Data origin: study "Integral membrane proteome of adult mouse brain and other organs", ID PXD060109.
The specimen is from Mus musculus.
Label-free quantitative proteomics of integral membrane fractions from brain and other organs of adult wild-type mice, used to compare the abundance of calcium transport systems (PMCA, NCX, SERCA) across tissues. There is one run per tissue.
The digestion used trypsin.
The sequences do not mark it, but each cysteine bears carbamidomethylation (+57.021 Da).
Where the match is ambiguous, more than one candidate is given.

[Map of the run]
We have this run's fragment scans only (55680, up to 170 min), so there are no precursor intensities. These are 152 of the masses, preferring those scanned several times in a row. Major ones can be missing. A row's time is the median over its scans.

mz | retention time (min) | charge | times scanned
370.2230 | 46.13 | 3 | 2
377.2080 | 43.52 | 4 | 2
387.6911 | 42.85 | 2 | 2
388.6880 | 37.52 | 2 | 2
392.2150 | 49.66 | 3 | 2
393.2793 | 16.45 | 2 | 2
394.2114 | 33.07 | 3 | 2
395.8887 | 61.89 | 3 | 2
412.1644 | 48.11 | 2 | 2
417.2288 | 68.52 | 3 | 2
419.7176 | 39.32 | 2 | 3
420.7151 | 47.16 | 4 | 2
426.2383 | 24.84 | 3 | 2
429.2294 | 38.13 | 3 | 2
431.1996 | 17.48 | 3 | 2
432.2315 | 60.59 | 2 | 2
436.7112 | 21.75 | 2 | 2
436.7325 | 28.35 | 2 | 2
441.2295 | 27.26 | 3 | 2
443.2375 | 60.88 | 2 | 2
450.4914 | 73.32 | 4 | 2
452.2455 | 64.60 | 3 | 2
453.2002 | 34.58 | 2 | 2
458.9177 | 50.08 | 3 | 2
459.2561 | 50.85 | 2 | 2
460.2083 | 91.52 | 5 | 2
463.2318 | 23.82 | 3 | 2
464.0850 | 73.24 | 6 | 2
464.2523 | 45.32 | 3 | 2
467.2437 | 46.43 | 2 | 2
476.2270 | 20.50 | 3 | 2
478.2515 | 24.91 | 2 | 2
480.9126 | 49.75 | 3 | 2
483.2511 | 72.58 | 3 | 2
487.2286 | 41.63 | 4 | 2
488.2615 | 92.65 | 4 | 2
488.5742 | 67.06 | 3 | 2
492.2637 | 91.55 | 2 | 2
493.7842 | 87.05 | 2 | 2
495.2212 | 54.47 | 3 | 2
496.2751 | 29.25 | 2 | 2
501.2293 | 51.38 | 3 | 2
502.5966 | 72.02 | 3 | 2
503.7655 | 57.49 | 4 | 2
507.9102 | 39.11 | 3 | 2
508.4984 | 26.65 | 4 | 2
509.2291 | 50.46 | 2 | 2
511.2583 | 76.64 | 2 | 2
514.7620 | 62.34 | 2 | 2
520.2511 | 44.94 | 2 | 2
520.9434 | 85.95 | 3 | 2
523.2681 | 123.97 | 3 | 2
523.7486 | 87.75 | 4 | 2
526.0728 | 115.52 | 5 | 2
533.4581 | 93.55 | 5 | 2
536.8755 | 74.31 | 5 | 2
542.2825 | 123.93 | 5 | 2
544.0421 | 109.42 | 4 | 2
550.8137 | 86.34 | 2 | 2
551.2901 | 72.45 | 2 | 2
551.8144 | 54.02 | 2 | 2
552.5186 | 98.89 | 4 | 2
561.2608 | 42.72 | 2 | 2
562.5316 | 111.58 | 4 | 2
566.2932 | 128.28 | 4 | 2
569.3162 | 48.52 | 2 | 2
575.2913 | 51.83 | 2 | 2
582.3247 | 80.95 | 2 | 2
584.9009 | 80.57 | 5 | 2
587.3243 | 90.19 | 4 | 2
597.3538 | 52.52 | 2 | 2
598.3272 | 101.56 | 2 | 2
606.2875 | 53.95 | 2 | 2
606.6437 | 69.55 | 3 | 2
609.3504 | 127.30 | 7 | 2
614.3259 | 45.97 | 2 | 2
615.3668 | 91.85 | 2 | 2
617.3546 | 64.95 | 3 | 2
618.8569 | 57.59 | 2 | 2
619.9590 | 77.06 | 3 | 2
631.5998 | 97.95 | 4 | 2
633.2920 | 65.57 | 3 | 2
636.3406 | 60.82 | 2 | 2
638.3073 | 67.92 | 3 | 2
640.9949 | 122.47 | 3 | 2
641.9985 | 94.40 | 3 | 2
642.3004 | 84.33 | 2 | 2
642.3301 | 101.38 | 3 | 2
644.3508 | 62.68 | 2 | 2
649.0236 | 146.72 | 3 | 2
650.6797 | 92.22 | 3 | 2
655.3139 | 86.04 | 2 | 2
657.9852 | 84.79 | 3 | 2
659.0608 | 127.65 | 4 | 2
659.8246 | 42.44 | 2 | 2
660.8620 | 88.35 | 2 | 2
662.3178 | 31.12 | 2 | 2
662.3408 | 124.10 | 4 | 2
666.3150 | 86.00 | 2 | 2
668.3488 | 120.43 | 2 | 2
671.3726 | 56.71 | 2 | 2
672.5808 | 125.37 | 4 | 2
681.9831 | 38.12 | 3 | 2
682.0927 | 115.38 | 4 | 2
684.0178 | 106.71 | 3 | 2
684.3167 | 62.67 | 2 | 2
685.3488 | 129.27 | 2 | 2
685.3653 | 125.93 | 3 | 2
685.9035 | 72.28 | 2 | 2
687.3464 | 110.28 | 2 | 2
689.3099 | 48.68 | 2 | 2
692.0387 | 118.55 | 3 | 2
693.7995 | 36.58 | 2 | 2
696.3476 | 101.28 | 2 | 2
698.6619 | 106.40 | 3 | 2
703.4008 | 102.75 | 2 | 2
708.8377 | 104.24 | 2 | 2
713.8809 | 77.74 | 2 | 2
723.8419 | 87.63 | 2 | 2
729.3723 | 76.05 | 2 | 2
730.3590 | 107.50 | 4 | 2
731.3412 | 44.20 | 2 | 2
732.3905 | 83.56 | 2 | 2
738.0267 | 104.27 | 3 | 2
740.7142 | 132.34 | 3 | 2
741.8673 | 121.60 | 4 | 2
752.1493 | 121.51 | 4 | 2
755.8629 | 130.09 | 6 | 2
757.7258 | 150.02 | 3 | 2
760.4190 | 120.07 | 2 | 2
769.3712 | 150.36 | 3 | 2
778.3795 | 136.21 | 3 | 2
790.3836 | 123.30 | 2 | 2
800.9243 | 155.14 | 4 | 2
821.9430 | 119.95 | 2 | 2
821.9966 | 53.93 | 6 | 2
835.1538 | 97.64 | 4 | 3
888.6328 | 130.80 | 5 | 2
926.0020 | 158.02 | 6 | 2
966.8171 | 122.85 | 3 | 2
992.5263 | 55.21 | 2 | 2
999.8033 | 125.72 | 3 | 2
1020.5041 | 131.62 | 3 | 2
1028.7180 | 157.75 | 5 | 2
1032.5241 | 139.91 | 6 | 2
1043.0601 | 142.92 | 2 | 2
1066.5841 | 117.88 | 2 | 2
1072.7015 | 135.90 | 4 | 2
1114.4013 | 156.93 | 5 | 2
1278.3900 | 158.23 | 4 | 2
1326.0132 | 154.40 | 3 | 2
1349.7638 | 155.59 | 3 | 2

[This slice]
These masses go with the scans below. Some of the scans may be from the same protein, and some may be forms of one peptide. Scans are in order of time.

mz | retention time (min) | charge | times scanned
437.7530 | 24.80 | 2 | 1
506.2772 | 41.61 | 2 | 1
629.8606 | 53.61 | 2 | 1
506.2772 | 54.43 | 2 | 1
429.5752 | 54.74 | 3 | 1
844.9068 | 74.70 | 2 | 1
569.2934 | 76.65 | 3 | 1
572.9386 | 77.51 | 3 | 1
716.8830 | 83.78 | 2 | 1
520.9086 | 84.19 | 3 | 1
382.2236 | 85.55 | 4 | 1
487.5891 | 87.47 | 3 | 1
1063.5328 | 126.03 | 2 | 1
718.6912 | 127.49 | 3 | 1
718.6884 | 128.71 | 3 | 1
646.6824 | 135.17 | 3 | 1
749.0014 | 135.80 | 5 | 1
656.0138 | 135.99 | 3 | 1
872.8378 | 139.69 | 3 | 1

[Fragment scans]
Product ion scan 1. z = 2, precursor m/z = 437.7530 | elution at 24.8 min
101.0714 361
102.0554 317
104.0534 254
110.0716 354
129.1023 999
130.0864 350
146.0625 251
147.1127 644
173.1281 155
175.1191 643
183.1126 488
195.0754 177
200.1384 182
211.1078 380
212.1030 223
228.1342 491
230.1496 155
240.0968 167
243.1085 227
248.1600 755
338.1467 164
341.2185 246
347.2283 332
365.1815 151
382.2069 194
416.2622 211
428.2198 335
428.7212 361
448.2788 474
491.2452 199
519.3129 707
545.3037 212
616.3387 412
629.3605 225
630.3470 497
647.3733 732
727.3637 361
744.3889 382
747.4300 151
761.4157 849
Shortlist:
- INQALTSK (probable, 95%)
Labelled peaks: 101.07 [imm(Q)] | 129.10 [y1-H2O] | 130.09 [y1-NH3] | 147.11 [y1] | 200.14 [a2] | 211.11 [b2-NH3] | 228.13 [b2] | 243.11 [int NQ] | 448.28 [y4] | 519.31 [y5] | 629.36 [y6-H2O] | 630.35 [y6-NH3] | 647.37 [y6] | 744.39 [y7-NH3] | 761.42 [y7]

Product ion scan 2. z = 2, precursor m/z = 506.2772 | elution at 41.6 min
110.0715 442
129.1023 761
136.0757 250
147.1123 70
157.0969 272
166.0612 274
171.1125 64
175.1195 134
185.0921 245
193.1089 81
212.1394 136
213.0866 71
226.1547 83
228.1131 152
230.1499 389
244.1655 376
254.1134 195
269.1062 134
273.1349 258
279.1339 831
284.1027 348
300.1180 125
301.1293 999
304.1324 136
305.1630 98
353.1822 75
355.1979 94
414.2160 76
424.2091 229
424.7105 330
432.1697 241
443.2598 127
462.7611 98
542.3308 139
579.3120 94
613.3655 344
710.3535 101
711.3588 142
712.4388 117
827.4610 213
Shortlist:
- SPS(fo)VAVAQPK (probable, 90%)
Labelled peaks: 129.10 [y1-H2O] | 147.11 [y1] | 157.10 [a2] | 185.09 [b2] | 226.15 [y2-H2O] | 244.17 [y2] | 300.12 [b3] | 355.20 [y3-NH3] | 443.26 [y4] | 462.76 [y9²⁺] | 542.33 [y5] | 613.37 [y6] | 712.44 [y7] | 827.46 [y8]

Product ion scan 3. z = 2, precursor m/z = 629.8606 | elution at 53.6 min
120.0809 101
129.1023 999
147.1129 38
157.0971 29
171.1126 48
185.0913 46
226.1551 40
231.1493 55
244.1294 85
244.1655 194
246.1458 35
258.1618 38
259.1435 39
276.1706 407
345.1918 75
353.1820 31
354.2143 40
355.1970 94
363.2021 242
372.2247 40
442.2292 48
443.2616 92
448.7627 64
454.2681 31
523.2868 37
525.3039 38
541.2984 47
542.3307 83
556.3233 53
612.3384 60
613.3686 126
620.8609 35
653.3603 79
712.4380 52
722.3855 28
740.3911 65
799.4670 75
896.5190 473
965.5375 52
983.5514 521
Against scan 2, this peptide measures about 247.17 Da heavier. Shared peaks include that scan's y1, y2, y4, y5, y6 and y7.
Shortlist:
- FKSPSVAVAQPK (confident, 99%)
Labelled peaks: 120.08 [imm(F)] | 129.10 [y1-H2O] | 147.11 [y1] | 157.10 [int SP-CO] | 171.11 [int VA] | 185.09 [int SP] | 226.16 [y2-H2O] | 244.17 [y2] | 258.16 [b2-H2O] | 259.14 [b2-NH3] | 276.17 [b2] | 345.19 [b3-H2O] | 354.21 [y3-H2O] | 355.20 [y3-NH3] | 363.20 [b3] | 372.22 [y3] | 443.26 [y4] | 448.76 [y9²⁺] | 454.27 [int PSVAV] | 525.30 [y5-NH3] | 542.33 [y5] | 556.32 [y11²⁺] | 613.37 [y6] | 620.86 [parent-H2O²⁺] | 712.44 [y7] | 799.47 [y8] | 896.52 [y9] | 965.54 [y10-H2O] | 983.55 [y10]

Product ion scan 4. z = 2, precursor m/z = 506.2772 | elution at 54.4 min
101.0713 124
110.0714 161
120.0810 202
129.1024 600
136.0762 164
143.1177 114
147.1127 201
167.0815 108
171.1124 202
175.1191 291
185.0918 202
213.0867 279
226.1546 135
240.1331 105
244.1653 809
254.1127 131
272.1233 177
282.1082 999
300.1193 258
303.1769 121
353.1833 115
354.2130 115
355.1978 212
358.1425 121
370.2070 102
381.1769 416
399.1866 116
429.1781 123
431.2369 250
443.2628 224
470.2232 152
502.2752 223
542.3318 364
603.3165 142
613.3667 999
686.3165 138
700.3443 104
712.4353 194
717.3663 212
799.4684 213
The same precursor as scan 2, but 13 min later. A modification may sit on another residue here, which would move the fragments between the two sites. Shared peaks include that scan's b3, y1, y2, y4, y5, y6 and y7.
Shortlist:
- (fo)-SPSVAVAQPK (probable, 85%)
- something unlisted (unlikely, 15%)
Labelled peaks: 101.07 [imm(Q)] | 129.10 [y1-H2O] | 143.12 [int VA-CO] | 147.11 [y1] | 171.11 [int VA] | 185.09 [a2] | 213.09 [b2] | 226.15 [y2-H2O] | 244.17 [y2] | 272.12 [a3] | 282.11 [b3-H2O] | 300.12 [b3] | 354.21 [y3-H2O] | 355.20 [y3-NH3] | 370.21 [int AVAQ] | 381.18 [b4-H2O] | 399.19 [b4] | 443.26 [y4] | 470.22 [b5] | 542.33 [y5] | 613.37 [y6] | 712.44 [y7] | 799.47 [y8]

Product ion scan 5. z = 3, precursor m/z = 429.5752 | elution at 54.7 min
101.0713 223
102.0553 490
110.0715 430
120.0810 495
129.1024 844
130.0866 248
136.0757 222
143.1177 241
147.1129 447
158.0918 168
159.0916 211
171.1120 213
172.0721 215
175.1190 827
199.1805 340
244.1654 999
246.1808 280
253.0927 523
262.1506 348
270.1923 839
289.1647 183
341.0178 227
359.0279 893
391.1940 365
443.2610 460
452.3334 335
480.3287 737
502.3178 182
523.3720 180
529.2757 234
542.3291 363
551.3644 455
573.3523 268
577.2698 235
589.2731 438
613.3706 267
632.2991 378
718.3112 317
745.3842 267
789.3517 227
Shortlist:
- (fo)-FKSPSVAVAQPK (unlikely, 20%)
- FKS(fo)PSVAVAQPK (unlikely, 10%)
- something unlisted (likely, 70%)
Labelled peaks under the best match: 101.07 [imm(Q)] | 120.08 [imm(F)] | 129.10 [y1-H2O] | 130.09 [y1-NH3] | 147.11 [y1] | 244.17 [y2] | 391.19 [b3] | 443.26 [y4] | 542.33 [y5] | 613.37 [y6] | 745.38 [b7]

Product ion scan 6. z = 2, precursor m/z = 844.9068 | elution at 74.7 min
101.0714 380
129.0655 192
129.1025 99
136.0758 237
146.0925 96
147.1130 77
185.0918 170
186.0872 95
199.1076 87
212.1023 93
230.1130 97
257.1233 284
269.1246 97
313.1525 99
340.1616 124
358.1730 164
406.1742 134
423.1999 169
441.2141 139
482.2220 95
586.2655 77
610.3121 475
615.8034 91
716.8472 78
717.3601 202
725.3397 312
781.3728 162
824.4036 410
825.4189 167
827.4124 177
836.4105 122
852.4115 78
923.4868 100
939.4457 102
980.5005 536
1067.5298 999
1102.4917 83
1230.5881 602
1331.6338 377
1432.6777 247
Shortlist:
- AGQTTYSGVVDCFRK (confident, 99%)
Labelled peaks: 101.07 [a2] | 129.07 [b2] | 129.10 [y1-H2O] | 136.08 [imm(Y)] | 147.11 [y1] | 186.09 [int GQ] | 212.10 [int QT-H2O] | 230.11 [int QT] | 257.12 [b3] | 340.16 [b4-H2O] | 358.17 [b4] | 441.21 [b5-H2O] | 610.31 [y4] | 615.80 [y10²⁺] | 716.85 [y12²⁺] | 725.34 [y5] | 824.40 [y6] | 923.49 [y7] | 980.50 [y8] | 1067.53 [y9] | 1230.59 [y10] | 1331.63 [y11] | 1432.68 [y12]

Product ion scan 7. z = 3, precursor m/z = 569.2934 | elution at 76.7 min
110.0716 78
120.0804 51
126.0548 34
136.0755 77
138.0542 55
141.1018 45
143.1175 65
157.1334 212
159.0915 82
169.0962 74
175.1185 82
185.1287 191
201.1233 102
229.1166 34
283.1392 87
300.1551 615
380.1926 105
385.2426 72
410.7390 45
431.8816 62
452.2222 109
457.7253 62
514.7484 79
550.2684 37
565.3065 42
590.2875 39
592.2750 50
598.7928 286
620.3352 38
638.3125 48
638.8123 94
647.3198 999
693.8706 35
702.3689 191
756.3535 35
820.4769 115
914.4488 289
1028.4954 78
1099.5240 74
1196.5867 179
Shortlist:
- IADLPPANPDHIGGYR (confident, 99%)
Labelled peaks: 110.07 [imm(H)] | 136.08 [imm(Y)] | 141.10 [int PA-CO] | 157.13 [a2] | 169.10 [int PA] | 175.12 [y1] | 185.13 [b2] | 201.12 [int DL-CO] | 229.12 [int DL] | 283.14 [int PAN] | 300.16 [b3] | 380.19 [int PPAN] | 452.22 [y4] | 457.73 [y8²⁺] | 514.75 [y9²⁺] | 550.27 [y10²⁺] | 565.31 [y5] | 590.29 [y11-NH3²⁺] | 592.28 [int PPANPD] | 598.79 [y11²⁺] | 638.31 [y12-H2O²⁺] | 638.81 [y12-NH3²⁺] | 647.32 [y12²⁺] | 702.37 [y6] | 914.45 [y8] | 1028.50 [y9] | 1099.52 [y10] | 1196.59 [y11]

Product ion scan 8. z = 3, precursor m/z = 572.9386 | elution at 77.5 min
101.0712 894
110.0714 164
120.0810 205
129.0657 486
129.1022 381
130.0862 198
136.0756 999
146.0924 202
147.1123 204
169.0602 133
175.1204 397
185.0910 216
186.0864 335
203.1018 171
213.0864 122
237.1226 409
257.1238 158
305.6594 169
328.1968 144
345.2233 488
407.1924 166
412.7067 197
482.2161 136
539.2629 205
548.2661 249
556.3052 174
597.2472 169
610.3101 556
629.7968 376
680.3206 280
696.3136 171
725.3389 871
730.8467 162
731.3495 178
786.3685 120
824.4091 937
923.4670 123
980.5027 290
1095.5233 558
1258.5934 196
Compared with scan 6, the neutral mass is about 27.99 Da heavier. Recurring here: that scan's b2, b3, y1, y4, y5, y6, y7 and y8. Shifted by that mass, divided by the ion's charge: that scan's y9 to 1095.52, y10 to 1258.59, y10²⁺ to 629.80, y12²⁺ to 730.85.
Shortlist:
- AGQTTYS(fo)GVVDCFRK (probable, 90%)
Labelled peaks: 101.07 [a2] | 120.08 [imm(F)] | 129.07 [b2] | 129.10 [y1-H2O] | 130.09 [y1-NH3] | 136.08 [imm(Y)] | 147.11 [y1] | 185.09 [int TT-H2O] | 186.09 [int GQ] | 203.10 [int TT] | 257.12 [b3] | 305.66 [y4²⁺] | 412.71 [y6²⁺] | 539.26 [y9-H2O²⁺] | 548.27 [y9²⁺] | 610.31 [y4] | 629.80 [y10²⁺] | 680.32 [y11²⁺] | 725.34 [y5] | 730.85 [y12²⁺] | 731.35 [y12²⁺ 13C] | 824.41 [y6] | 923.47 [y7] | 980.50 [y8] | 1095.52 [y9] | 1258.59 [y10]

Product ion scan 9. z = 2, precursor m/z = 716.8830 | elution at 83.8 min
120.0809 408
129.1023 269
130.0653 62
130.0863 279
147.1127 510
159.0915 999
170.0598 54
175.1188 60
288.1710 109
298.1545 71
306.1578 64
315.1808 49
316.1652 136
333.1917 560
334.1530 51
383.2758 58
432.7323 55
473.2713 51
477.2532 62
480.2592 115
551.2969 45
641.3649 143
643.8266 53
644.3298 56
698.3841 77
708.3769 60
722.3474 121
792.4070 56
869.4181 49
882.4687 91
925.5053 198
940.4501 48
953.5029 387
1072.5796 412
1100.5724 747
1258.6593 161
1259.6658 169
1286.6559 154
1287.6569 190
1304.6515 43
Shortlist:
- ILREEGPSAFWK (confident, 99%)
Labelled peaks: 120.08 [imm(F)] | 129.10 [y1-H2O] | 130.09 [y1-NH3] | 147.11 [y1] | 159.09 [imm(W)] | 306.16 [int FW-CO] | 315.18 [y2-H2O] | 316.17 [y2-NH3] | 333.19 [y2] | 334.15 [int FW] | 383.28 [b3] | 432.73 [b8-H2O²⁺] | 477.25 [b9²⁺] | 480.26 [y3] | 551.30 [y4] | 641.36 [b5] | 643.83 [b11²⁺] | 644.33 [b11²⁺ 13C] | 698.38 [b6] | 708.38 [parent-NH3²⁺] | 792.41 [y7] | 882.47 [b8] | 925.51 [a9] | 953.50 [b9] | 1072.58 [a10] | 1100.57 [b10] | 1258.66 [a11] | 1259.67 [a11 13C] | 1286.66 [b11] | 1287.66 [b11 13C]

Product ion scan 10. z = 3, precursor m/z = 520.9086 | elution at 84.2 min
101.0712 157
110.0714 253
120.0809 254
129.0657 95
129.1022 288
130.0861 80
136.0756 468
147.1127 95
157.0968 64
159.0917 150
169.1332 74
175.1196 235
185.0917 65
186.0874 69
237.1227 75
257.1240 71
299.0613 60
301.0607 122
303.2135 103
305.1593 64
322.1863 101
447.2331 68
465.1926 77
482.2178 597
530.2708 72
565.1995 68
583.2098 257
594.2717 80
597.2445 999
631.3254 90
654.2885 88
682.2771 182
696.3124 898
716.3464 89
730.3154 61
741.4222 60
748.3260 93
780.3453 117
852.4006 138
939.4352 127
Relative to scan 6, this peptide measures about 128.10 Da lighter. Shared peaks include that scan's b2 and b3. Shifted by that mass: scan 6's y4 to 482.22 (y3 here), y5 to 597.24 (y4 here), y6 to 696.31 (y5 here), y8 to 852.40 (y7 here), y9 to 939.44 (y8 here).
Shortlist:
- AGQTTYSGVVDCFR (confident, 99%)
Labelled peaks: 101.07 [a2] | 120.08 [imm(F)] | 129.07 [b2] | 129.10 [int GV-CO] | 136.08 [imm(Y)] | 157.10 [int GV] | 175.12 [y1] | 186.09 [int GQ] | 257.12 [b3] | 305.16 [y2-NH3] | 322.19 [y2] | 465.19 [y3-NH3] | 482.22 [y3] | 597.24 [y4] | 696.31 [y5] | 748.33 [b8-H2O] | 852.40 [y7] | 939.44 [y8]

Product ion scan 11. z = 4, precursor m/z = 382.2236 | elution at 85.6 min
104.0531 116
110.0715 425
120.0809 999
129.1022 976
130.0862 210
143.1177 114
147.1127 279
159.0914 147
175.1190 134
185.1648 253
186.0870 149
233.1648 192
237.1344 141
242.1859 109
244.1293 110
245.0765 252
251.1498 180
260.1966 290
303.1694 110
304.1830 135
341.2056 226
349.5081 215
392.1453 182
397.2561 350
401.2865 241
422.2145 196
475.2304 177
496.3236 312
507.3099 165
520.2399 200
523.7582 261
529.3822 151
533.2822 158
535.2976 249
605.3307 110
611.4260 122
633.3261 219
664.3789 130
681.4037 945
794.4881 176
Shortlist:
- VLKDEFLGQVHLK (confident, 99%)
Labelled peaks: 110.07 [imm(H)] | 120.08 [imm(F)] | 129.10 [y1-H2O] | 130.09 [y1-NH3] | 147.11 [y1] | 185.16 [a2] | 186.09 [int GQ] | 237.13 [int VH] | 242.19 [y2-H2O] | 244.13 [int KD] | 245.08 [int DE] | 251.15 [int HL] | 260.20 [y2] | 304.18 [y5-NH3²⁺] | 341.21 [y6²⁺] | 392.15 [int DEF] | 397.26 [y3] | 422.21 [int GQVH] | 496.32 [y4] | 520.24 [int KDEF] | 664.38 [y6-NH3] | 681.40 [y6] | 794.49 [y7]

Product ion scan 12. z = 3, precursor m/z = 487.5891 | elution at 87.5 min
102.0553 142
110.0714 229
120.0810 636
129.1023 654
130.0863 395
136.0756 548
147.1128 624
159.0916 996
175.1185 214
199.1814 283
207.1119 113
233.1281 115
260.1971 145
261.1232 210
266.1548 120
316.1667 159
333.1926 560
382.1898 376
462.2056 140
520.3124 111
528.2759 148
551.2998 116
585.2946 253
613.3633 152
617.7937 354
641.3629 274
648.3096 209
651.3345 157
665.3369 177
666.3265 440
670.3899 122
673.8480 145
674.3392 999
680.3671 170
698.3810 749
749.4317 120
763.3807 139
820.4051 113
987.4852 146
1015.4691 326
Against scan 9, the neutral mass is about 27.99 Da heavier. Shared peaks include scan 9's b5, b6, y1, y2 and y4. Shifted by that mass: scan 9's y7 to 820.41.
Shortlist:
- ILREEGPS(fo)AFWK (probable, 90%)
Labelled peaks: 102.06 [imm(E)] | 120.08 [imm(F)] | 129.10 [y1-H2O] | 130.09 [y1-NH3] | 147.11 [y1] | 159.09 [imm(W)] | 199.18 [a2] | 316.17 [y2-NH3] | 333.19 [y2] | 382.19 [y6²⁺] | 528.28 [int LREE] | 551.30 [y4] | 613.36 [a5] | 617.79 [y10²⁺] | 641.36 [b5] | 648.31 [y5-H2O] | 665.34 [y11-H2O²⁺] | 666.33 [y5] | 670.39 [a6] | 674.34 [y11²⁺] | 680.37 [b6-H2O] | 698.38 [b6] | 763.38 [y6] | 820.41 [y7]

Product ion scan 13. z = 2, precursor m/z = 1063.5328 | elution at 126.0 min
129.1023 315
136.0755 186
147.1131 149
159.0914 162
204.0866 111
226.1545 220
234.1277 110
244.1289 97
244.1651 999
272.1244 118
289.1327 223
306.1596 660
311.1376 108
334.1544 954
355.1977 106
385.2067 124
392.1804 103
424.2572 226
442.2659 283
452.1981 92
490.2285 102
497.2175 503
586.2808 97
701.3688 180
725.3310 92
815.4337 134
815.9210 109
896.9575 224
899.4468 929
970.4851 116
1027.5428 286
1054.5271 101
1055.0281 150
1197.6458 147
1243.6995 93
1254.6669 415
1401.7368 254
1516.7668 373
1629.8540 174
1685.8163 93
Shortlist:
- WFYIDFGGLKPSGSEPTPK (confident, 99%)
Labelled peaks: 129.10 [y1-H2O] | 136.08 [imm(Y)] | 147.11 [y1] | 159.09 [imm(W)] | 226.15 [y2-H2O] | 244.17 [y2] | 306.16 [a2] | 311.14 [int FY] | 334.15 [b2] | 392.18 [int YID] | 424.26 [y4-H2O] | 442.27 [y4] | 497.22 [b3] | 701.37 [y14²⁺] | 725.33 [b5] | 815.43 [y16²⁺] | 896.96 [y17²⁺] | 899.45 [y9] | 970.49 [y18²⁺] | 1027.54 [y10] | 1054.53 [parent-H2O²⁺] | 1055.03 [parent-NH3²⁺] | 1197.65 [y12] | 1254.67 [y13] | 1401.74 [y14] | 1516.77 [y15] | 1629.85 [y16]

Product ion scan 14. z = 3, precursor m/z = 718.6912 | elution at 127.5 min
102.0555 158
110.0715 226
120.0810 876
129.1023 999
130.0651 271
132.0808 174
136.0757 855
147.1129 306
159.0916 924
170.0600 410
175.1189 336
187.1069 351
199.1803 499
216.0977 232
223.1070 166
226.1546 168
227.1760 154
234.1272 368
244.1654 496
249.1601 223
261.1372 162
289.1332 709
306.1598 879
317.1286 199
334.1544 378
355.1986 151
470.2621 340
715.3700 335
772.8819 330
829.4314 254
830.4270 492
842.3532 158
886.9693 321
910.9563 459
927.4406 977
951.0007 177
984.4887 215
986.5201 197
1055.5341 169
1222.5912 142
Against scan 13, this peptide measures about 28.00 Da heavier. The peaks in common include scan 13's b2, y1 and y2. Shifted by that mass, divided by the ion's charge: scan 13's y4 to 470.26, y9 to 927.44, y10 to 1055.53, y14²⁺ to 715.37, y16²⁺ to 829.43.
Shortlist:
- WFYIDFGGLKPSGSEPT(fo)PK (probable, 85%)
- something unlisted (unlikely, 15%)
Labelled peaks: 102.06 [imm(E)] | 120.08 [imm(F)] | 129.10 [y1-H2O] | 136.08 [imm(Y)] | 147.11 [y1] | 159.09 [imm(W)] | 187.11 [y3²⁺] | 226.15 [y2-H2O] | 244.17 [y2] | 306.16 [a2] | 334.15 [b2] | 355.20 [y3-H2O] | 470.26 [y4] | 715.37 [y14²⁺] | 772.88 [y15²⁺] | 829.43 [y16²⁺] | 910.96 [y17²⁺] | 927.44 [y9] | 984.49 [y18²⁺] | 1055.53 [y10]

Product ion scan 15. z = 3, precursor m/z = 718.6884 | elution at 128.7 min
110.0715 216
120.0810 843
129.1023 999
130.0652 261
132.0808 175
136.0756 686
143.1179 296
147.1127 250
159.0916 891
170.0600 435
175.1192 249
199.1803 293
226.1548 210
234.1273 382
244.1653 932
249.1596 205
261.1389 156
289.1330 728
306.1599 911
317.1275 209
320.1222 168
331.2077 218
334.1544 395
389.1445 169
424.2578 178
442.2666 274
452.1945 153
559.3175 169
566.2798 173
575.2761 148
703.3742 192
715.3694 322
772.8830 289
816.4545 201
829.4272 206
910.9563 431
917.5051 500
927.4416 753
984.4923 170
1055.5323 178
The same precursor as scan 14. A modification may sit on another residue here, which would move the fragments between the two sites. Shared peaks include that scan's y2, y9, y10, y14²⁺, y15²⁺, y16²⁺, y17²⁺ and y18²⁺.
Shortlist:
- WFYIDFGGLKPSGS(fo)EPTPK (possible, 55%)
- WFYIDFGGLKPS(fo)GSEPTPK (unlikely, 30%)
- something unlisted (unlikely, 15%)
Labelled peaks under the best match: 120.08 [imm(F)] | 129.10 [y1-H2O] | 136.08 [imm(Y)] | 147.11 [y1] | 159.09 [imm(W)] | 226.15 [y2-H2O] | 244.17 [y2] | 306.16 [a2] | 320.12 [int DFG] | 334.15 [b2] | 424.26 [y4-H2O] | 442.27 [y4] | 715.37 [y14²⁺] | 772.88 [y15²⁺] | 829.43 [y16²⁺] | 910.96 [y17²⁺] | 927.44 [y9] | 984.49 [y18²⁺] | 1055.53 [y10]

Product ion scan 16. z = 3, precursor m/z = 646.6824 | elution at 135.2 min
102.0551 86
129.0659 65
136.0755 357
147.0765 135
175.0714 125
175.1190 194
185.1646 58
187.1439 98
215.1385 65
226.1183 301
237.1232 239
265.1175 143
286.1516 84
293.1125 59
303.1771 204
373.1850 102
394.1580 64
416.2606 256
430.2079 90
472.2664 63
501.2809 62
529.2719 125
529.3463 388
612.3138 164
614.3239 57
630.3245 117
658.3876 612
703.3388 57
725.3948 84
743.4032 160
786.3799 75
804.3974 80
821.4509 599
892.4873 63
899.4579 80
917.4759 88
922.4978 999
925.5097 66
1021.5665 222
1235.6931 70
Shortlist:
- SSPQFGVTLVTYELLQR (confident, 99%)
Labelled peaks: 102.06 [imm(E)] | 136.08 [imm(Y)] | 147.08 [a2] | 175.07 [b2] | 175.12 [y1] | 187.14 [int TL-CO] | 215.14 [int TL] | 226.12 [int PQ] | 237.12 [int TY-CO] | 265.12 [int TY] | 286.15 [y2-NH3] | 293.11 [int YE] | 303.18 [y2] | 373.19 [int PQF] | 394.16 [int TYE] | 416.26 [y3] | 430.21 [int PQFG] | 529.35 [y4] | 630.32 [int PQFGVT] | 658.39 [y5] | 703.34 [b7] | 786.38 [b8-H2O] | 821.45 [y6] | 899.46 [b9-H2O] | 917.48 [b9] | 922.50 [y7] | 1021.57 [y8] | 1235.69 [y10]

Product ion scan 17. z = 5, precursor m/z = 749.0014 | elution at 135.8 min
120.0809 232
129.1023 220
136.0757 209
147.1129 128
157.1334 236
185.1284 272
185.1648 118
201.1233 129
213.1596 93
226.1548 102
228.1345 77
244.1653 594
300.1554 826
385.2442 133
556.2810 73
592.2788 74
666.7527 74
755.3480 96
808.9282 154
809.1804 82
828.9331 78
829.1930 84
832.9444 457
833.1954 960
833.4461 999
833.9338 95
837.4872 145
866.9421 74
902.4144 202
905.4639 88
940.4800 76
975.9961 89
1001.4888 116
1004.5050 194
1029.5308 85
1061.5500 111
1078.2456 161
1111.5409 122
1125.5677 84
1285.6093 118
Shortlist:
- IADLPPANPDHIGGYRLATATFAGIENKFGLYLPK (possible, 60%)
- something unlisted (possible, 40%)
Labelled peaks: 120.08 [imm(F)] | 129.10 [y1-H2O] | 136.08 [imm(Y)] | 147.11 [y1] | 157.13 [a2] | 185.13 [b2] | 226.15 [y2-H2O] | 228.13 [int IGG] | 244.17 [y2] | 300.16 [b3] | 837.49 [y7] | 1004.51 [b10]

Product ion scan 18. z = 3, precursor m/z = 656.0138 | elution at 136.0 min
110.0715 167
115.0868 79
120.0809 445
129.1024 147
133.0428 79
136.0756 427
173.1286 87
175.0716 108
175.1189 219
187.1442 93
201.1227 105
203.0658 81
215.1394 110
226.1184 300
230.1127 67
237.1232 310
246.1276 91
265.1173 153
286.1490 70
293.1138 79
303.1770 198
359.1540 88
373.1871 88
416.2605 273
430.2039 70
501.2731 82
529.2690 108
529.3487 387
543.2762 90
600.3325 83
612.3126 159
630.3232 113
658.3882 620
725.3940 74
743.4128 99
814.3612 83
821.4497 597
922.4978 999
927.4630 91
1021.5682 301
Shortlist:
- S(fo)SPQFGVTLVTYELLQR (unlikely, 25%)
- SS(fo)PQFGVTLVTYELLQR (unlikely, 25%)
- (fo)-SSPQFGVTLVTYELLQR (unlikely, 20%)
- SSPQFGVT(fo)LVTYELLQR (unlikely, 10%)
- something unlisted (unlikely, 20%)
Labelled peaks under the best match: 120.08 [imm(F)] | 136.08 [imm(Y)] | 173.13 [int VT-CO] | 175.07 [a2] | 175.12 [y1] | 187.14 [int TL-CO] | 201.12 [int VT] | 203.07 [b2] | 215.14 [int TL] | 226.12 [int PQ] | 237.12 [int TY-CO] | 265.12 [int TY] | 286.15 [y2-NH3] | 293.11 [int YE] | 303.18 [y2] | 373.19 [int PQF] | 416.26 [y3] | 529.35 [y4] | 630.32 [int PQFGVT] | 658.39 [y5] | 821.45 [y6] | 922.50 [y7] | 927.46 [b9-H2O] | 1021.57 [y8]

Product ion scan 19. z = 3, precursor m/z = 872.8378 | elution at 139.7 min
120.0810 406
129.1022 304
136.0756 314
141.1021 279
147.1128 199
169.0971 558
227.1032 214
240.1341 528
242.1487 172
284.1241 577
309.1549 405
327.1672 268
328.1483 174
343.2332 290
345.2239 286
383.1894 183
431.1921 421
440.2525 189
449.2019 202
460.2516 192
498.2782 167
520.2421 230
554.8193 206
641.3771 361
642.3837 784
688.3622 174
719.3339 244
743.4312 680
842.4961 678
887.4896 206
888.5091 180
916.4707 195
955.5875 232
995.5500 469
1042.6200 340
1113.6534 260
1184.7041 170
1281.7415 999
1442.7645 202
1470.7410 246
Shortlist:
- VGGINLLT(fo)AGALAGVPAASLVTPADVIK (unlikely, 30%)
- (fo)-VGGINLLTAGALAGVPAASLVTPADVIK (unlikely, 5%)
- something unlisted (likely, 65%)
Labelled peaks under the best match: 129.10 [a2] | 141.10 [int PA-CO] | 147.11 [y1] | 169.10 [int PA] | 240.13 [int PAA] | 242.15 [int GAL] | 284.12 [int PAD] | 327.17 [int PAAS] | 440.25 [int PAASL] | 641.38 [y13²⁺] | 642.38 [y6] | 743.43 [y7] | 842.50 [y8] | 955.59 [y9] | 995.55 [b11] | 1042.62 [y10] | 1113.65 [y11] | 1184.70 [y12] | 1281.74 [y13]

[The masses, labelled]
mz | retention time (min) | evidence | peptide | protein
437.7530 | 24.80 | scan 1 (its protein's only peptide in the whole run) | INQALTSK | Rpap3 (rests on one peptide)
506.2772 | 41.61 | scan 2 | SPS(fo)VAVAQPK | Slc25a12
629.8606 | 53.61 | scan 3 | FKSPSVAVAQPK | Slc25a12
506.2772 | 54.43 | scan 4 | (fo)-SPSVAVAQPK | Slc25a12
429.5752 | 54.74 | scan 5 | (fo)-FKSPSVAVAQPK (only a guess) | Slc25a12, if the peptide is right
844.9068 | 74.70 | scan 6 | AGQTTYSGVVDCFRK | Slc25a12
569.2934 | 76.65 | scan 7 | IADLPPANPDHIGGYR | Slc25a12
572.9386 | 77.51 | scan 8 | AGQTTYS(fo)GVVDCFRK | Slc25a12
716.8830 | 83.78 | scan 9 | ILREEGPSAFWK | Slc25a12
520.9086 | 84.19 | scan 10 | AGQTTYSGVVDCFR | Slc25a12
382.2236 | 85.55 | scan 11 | VLKDEFLGQVHLK | Capn5
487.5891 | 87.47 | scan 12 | ILREEGPS(fo)AFWK | Slc25a12
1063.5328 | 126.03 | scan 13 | WFYIDFGGLKPSGSEPTPK | Slc25a12
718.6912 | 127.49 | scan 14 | WFYIDFGGLKPSGSEPT(fo)PK | Slc25a12
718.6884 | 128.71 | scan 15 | WFYIDFGGLKPSGS(fo)EPTPK (site uncertain) | Slc25a12
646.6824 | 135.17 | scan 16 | SSPQFGVTLVTYELLQR | Slc25a12
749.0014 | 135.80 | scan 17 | IADLPPANPDHIGGYRLATATFAGIENKFGLYLPK (uncertain) | Slc25a12, if the peptide is right
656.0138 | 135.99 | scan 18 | S(fo)SPQFGVTLVTYELLQR (site uncertain) | Slc25a12
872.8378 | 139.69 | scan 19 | VGGINLLT(fo)AGALAGVPAASLVTPADVIK (only a guess) | Slc25a12, if the peptide is right

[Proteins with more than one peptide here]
- Scans 2, 3, 4, 6, 7, 8, 9, 10, 12, 13, 14, 15, 16 and 18: 8 peptides of Electrogenic aspartate/glutamate antiporter SLC25A12, mitochondrial (Slc25a12, Q8BH59). These scans cover residues 552-578, 587-622, 625-640 and 660-671 of its 677 residues. Scans 5, 17 and 19 may belong here too.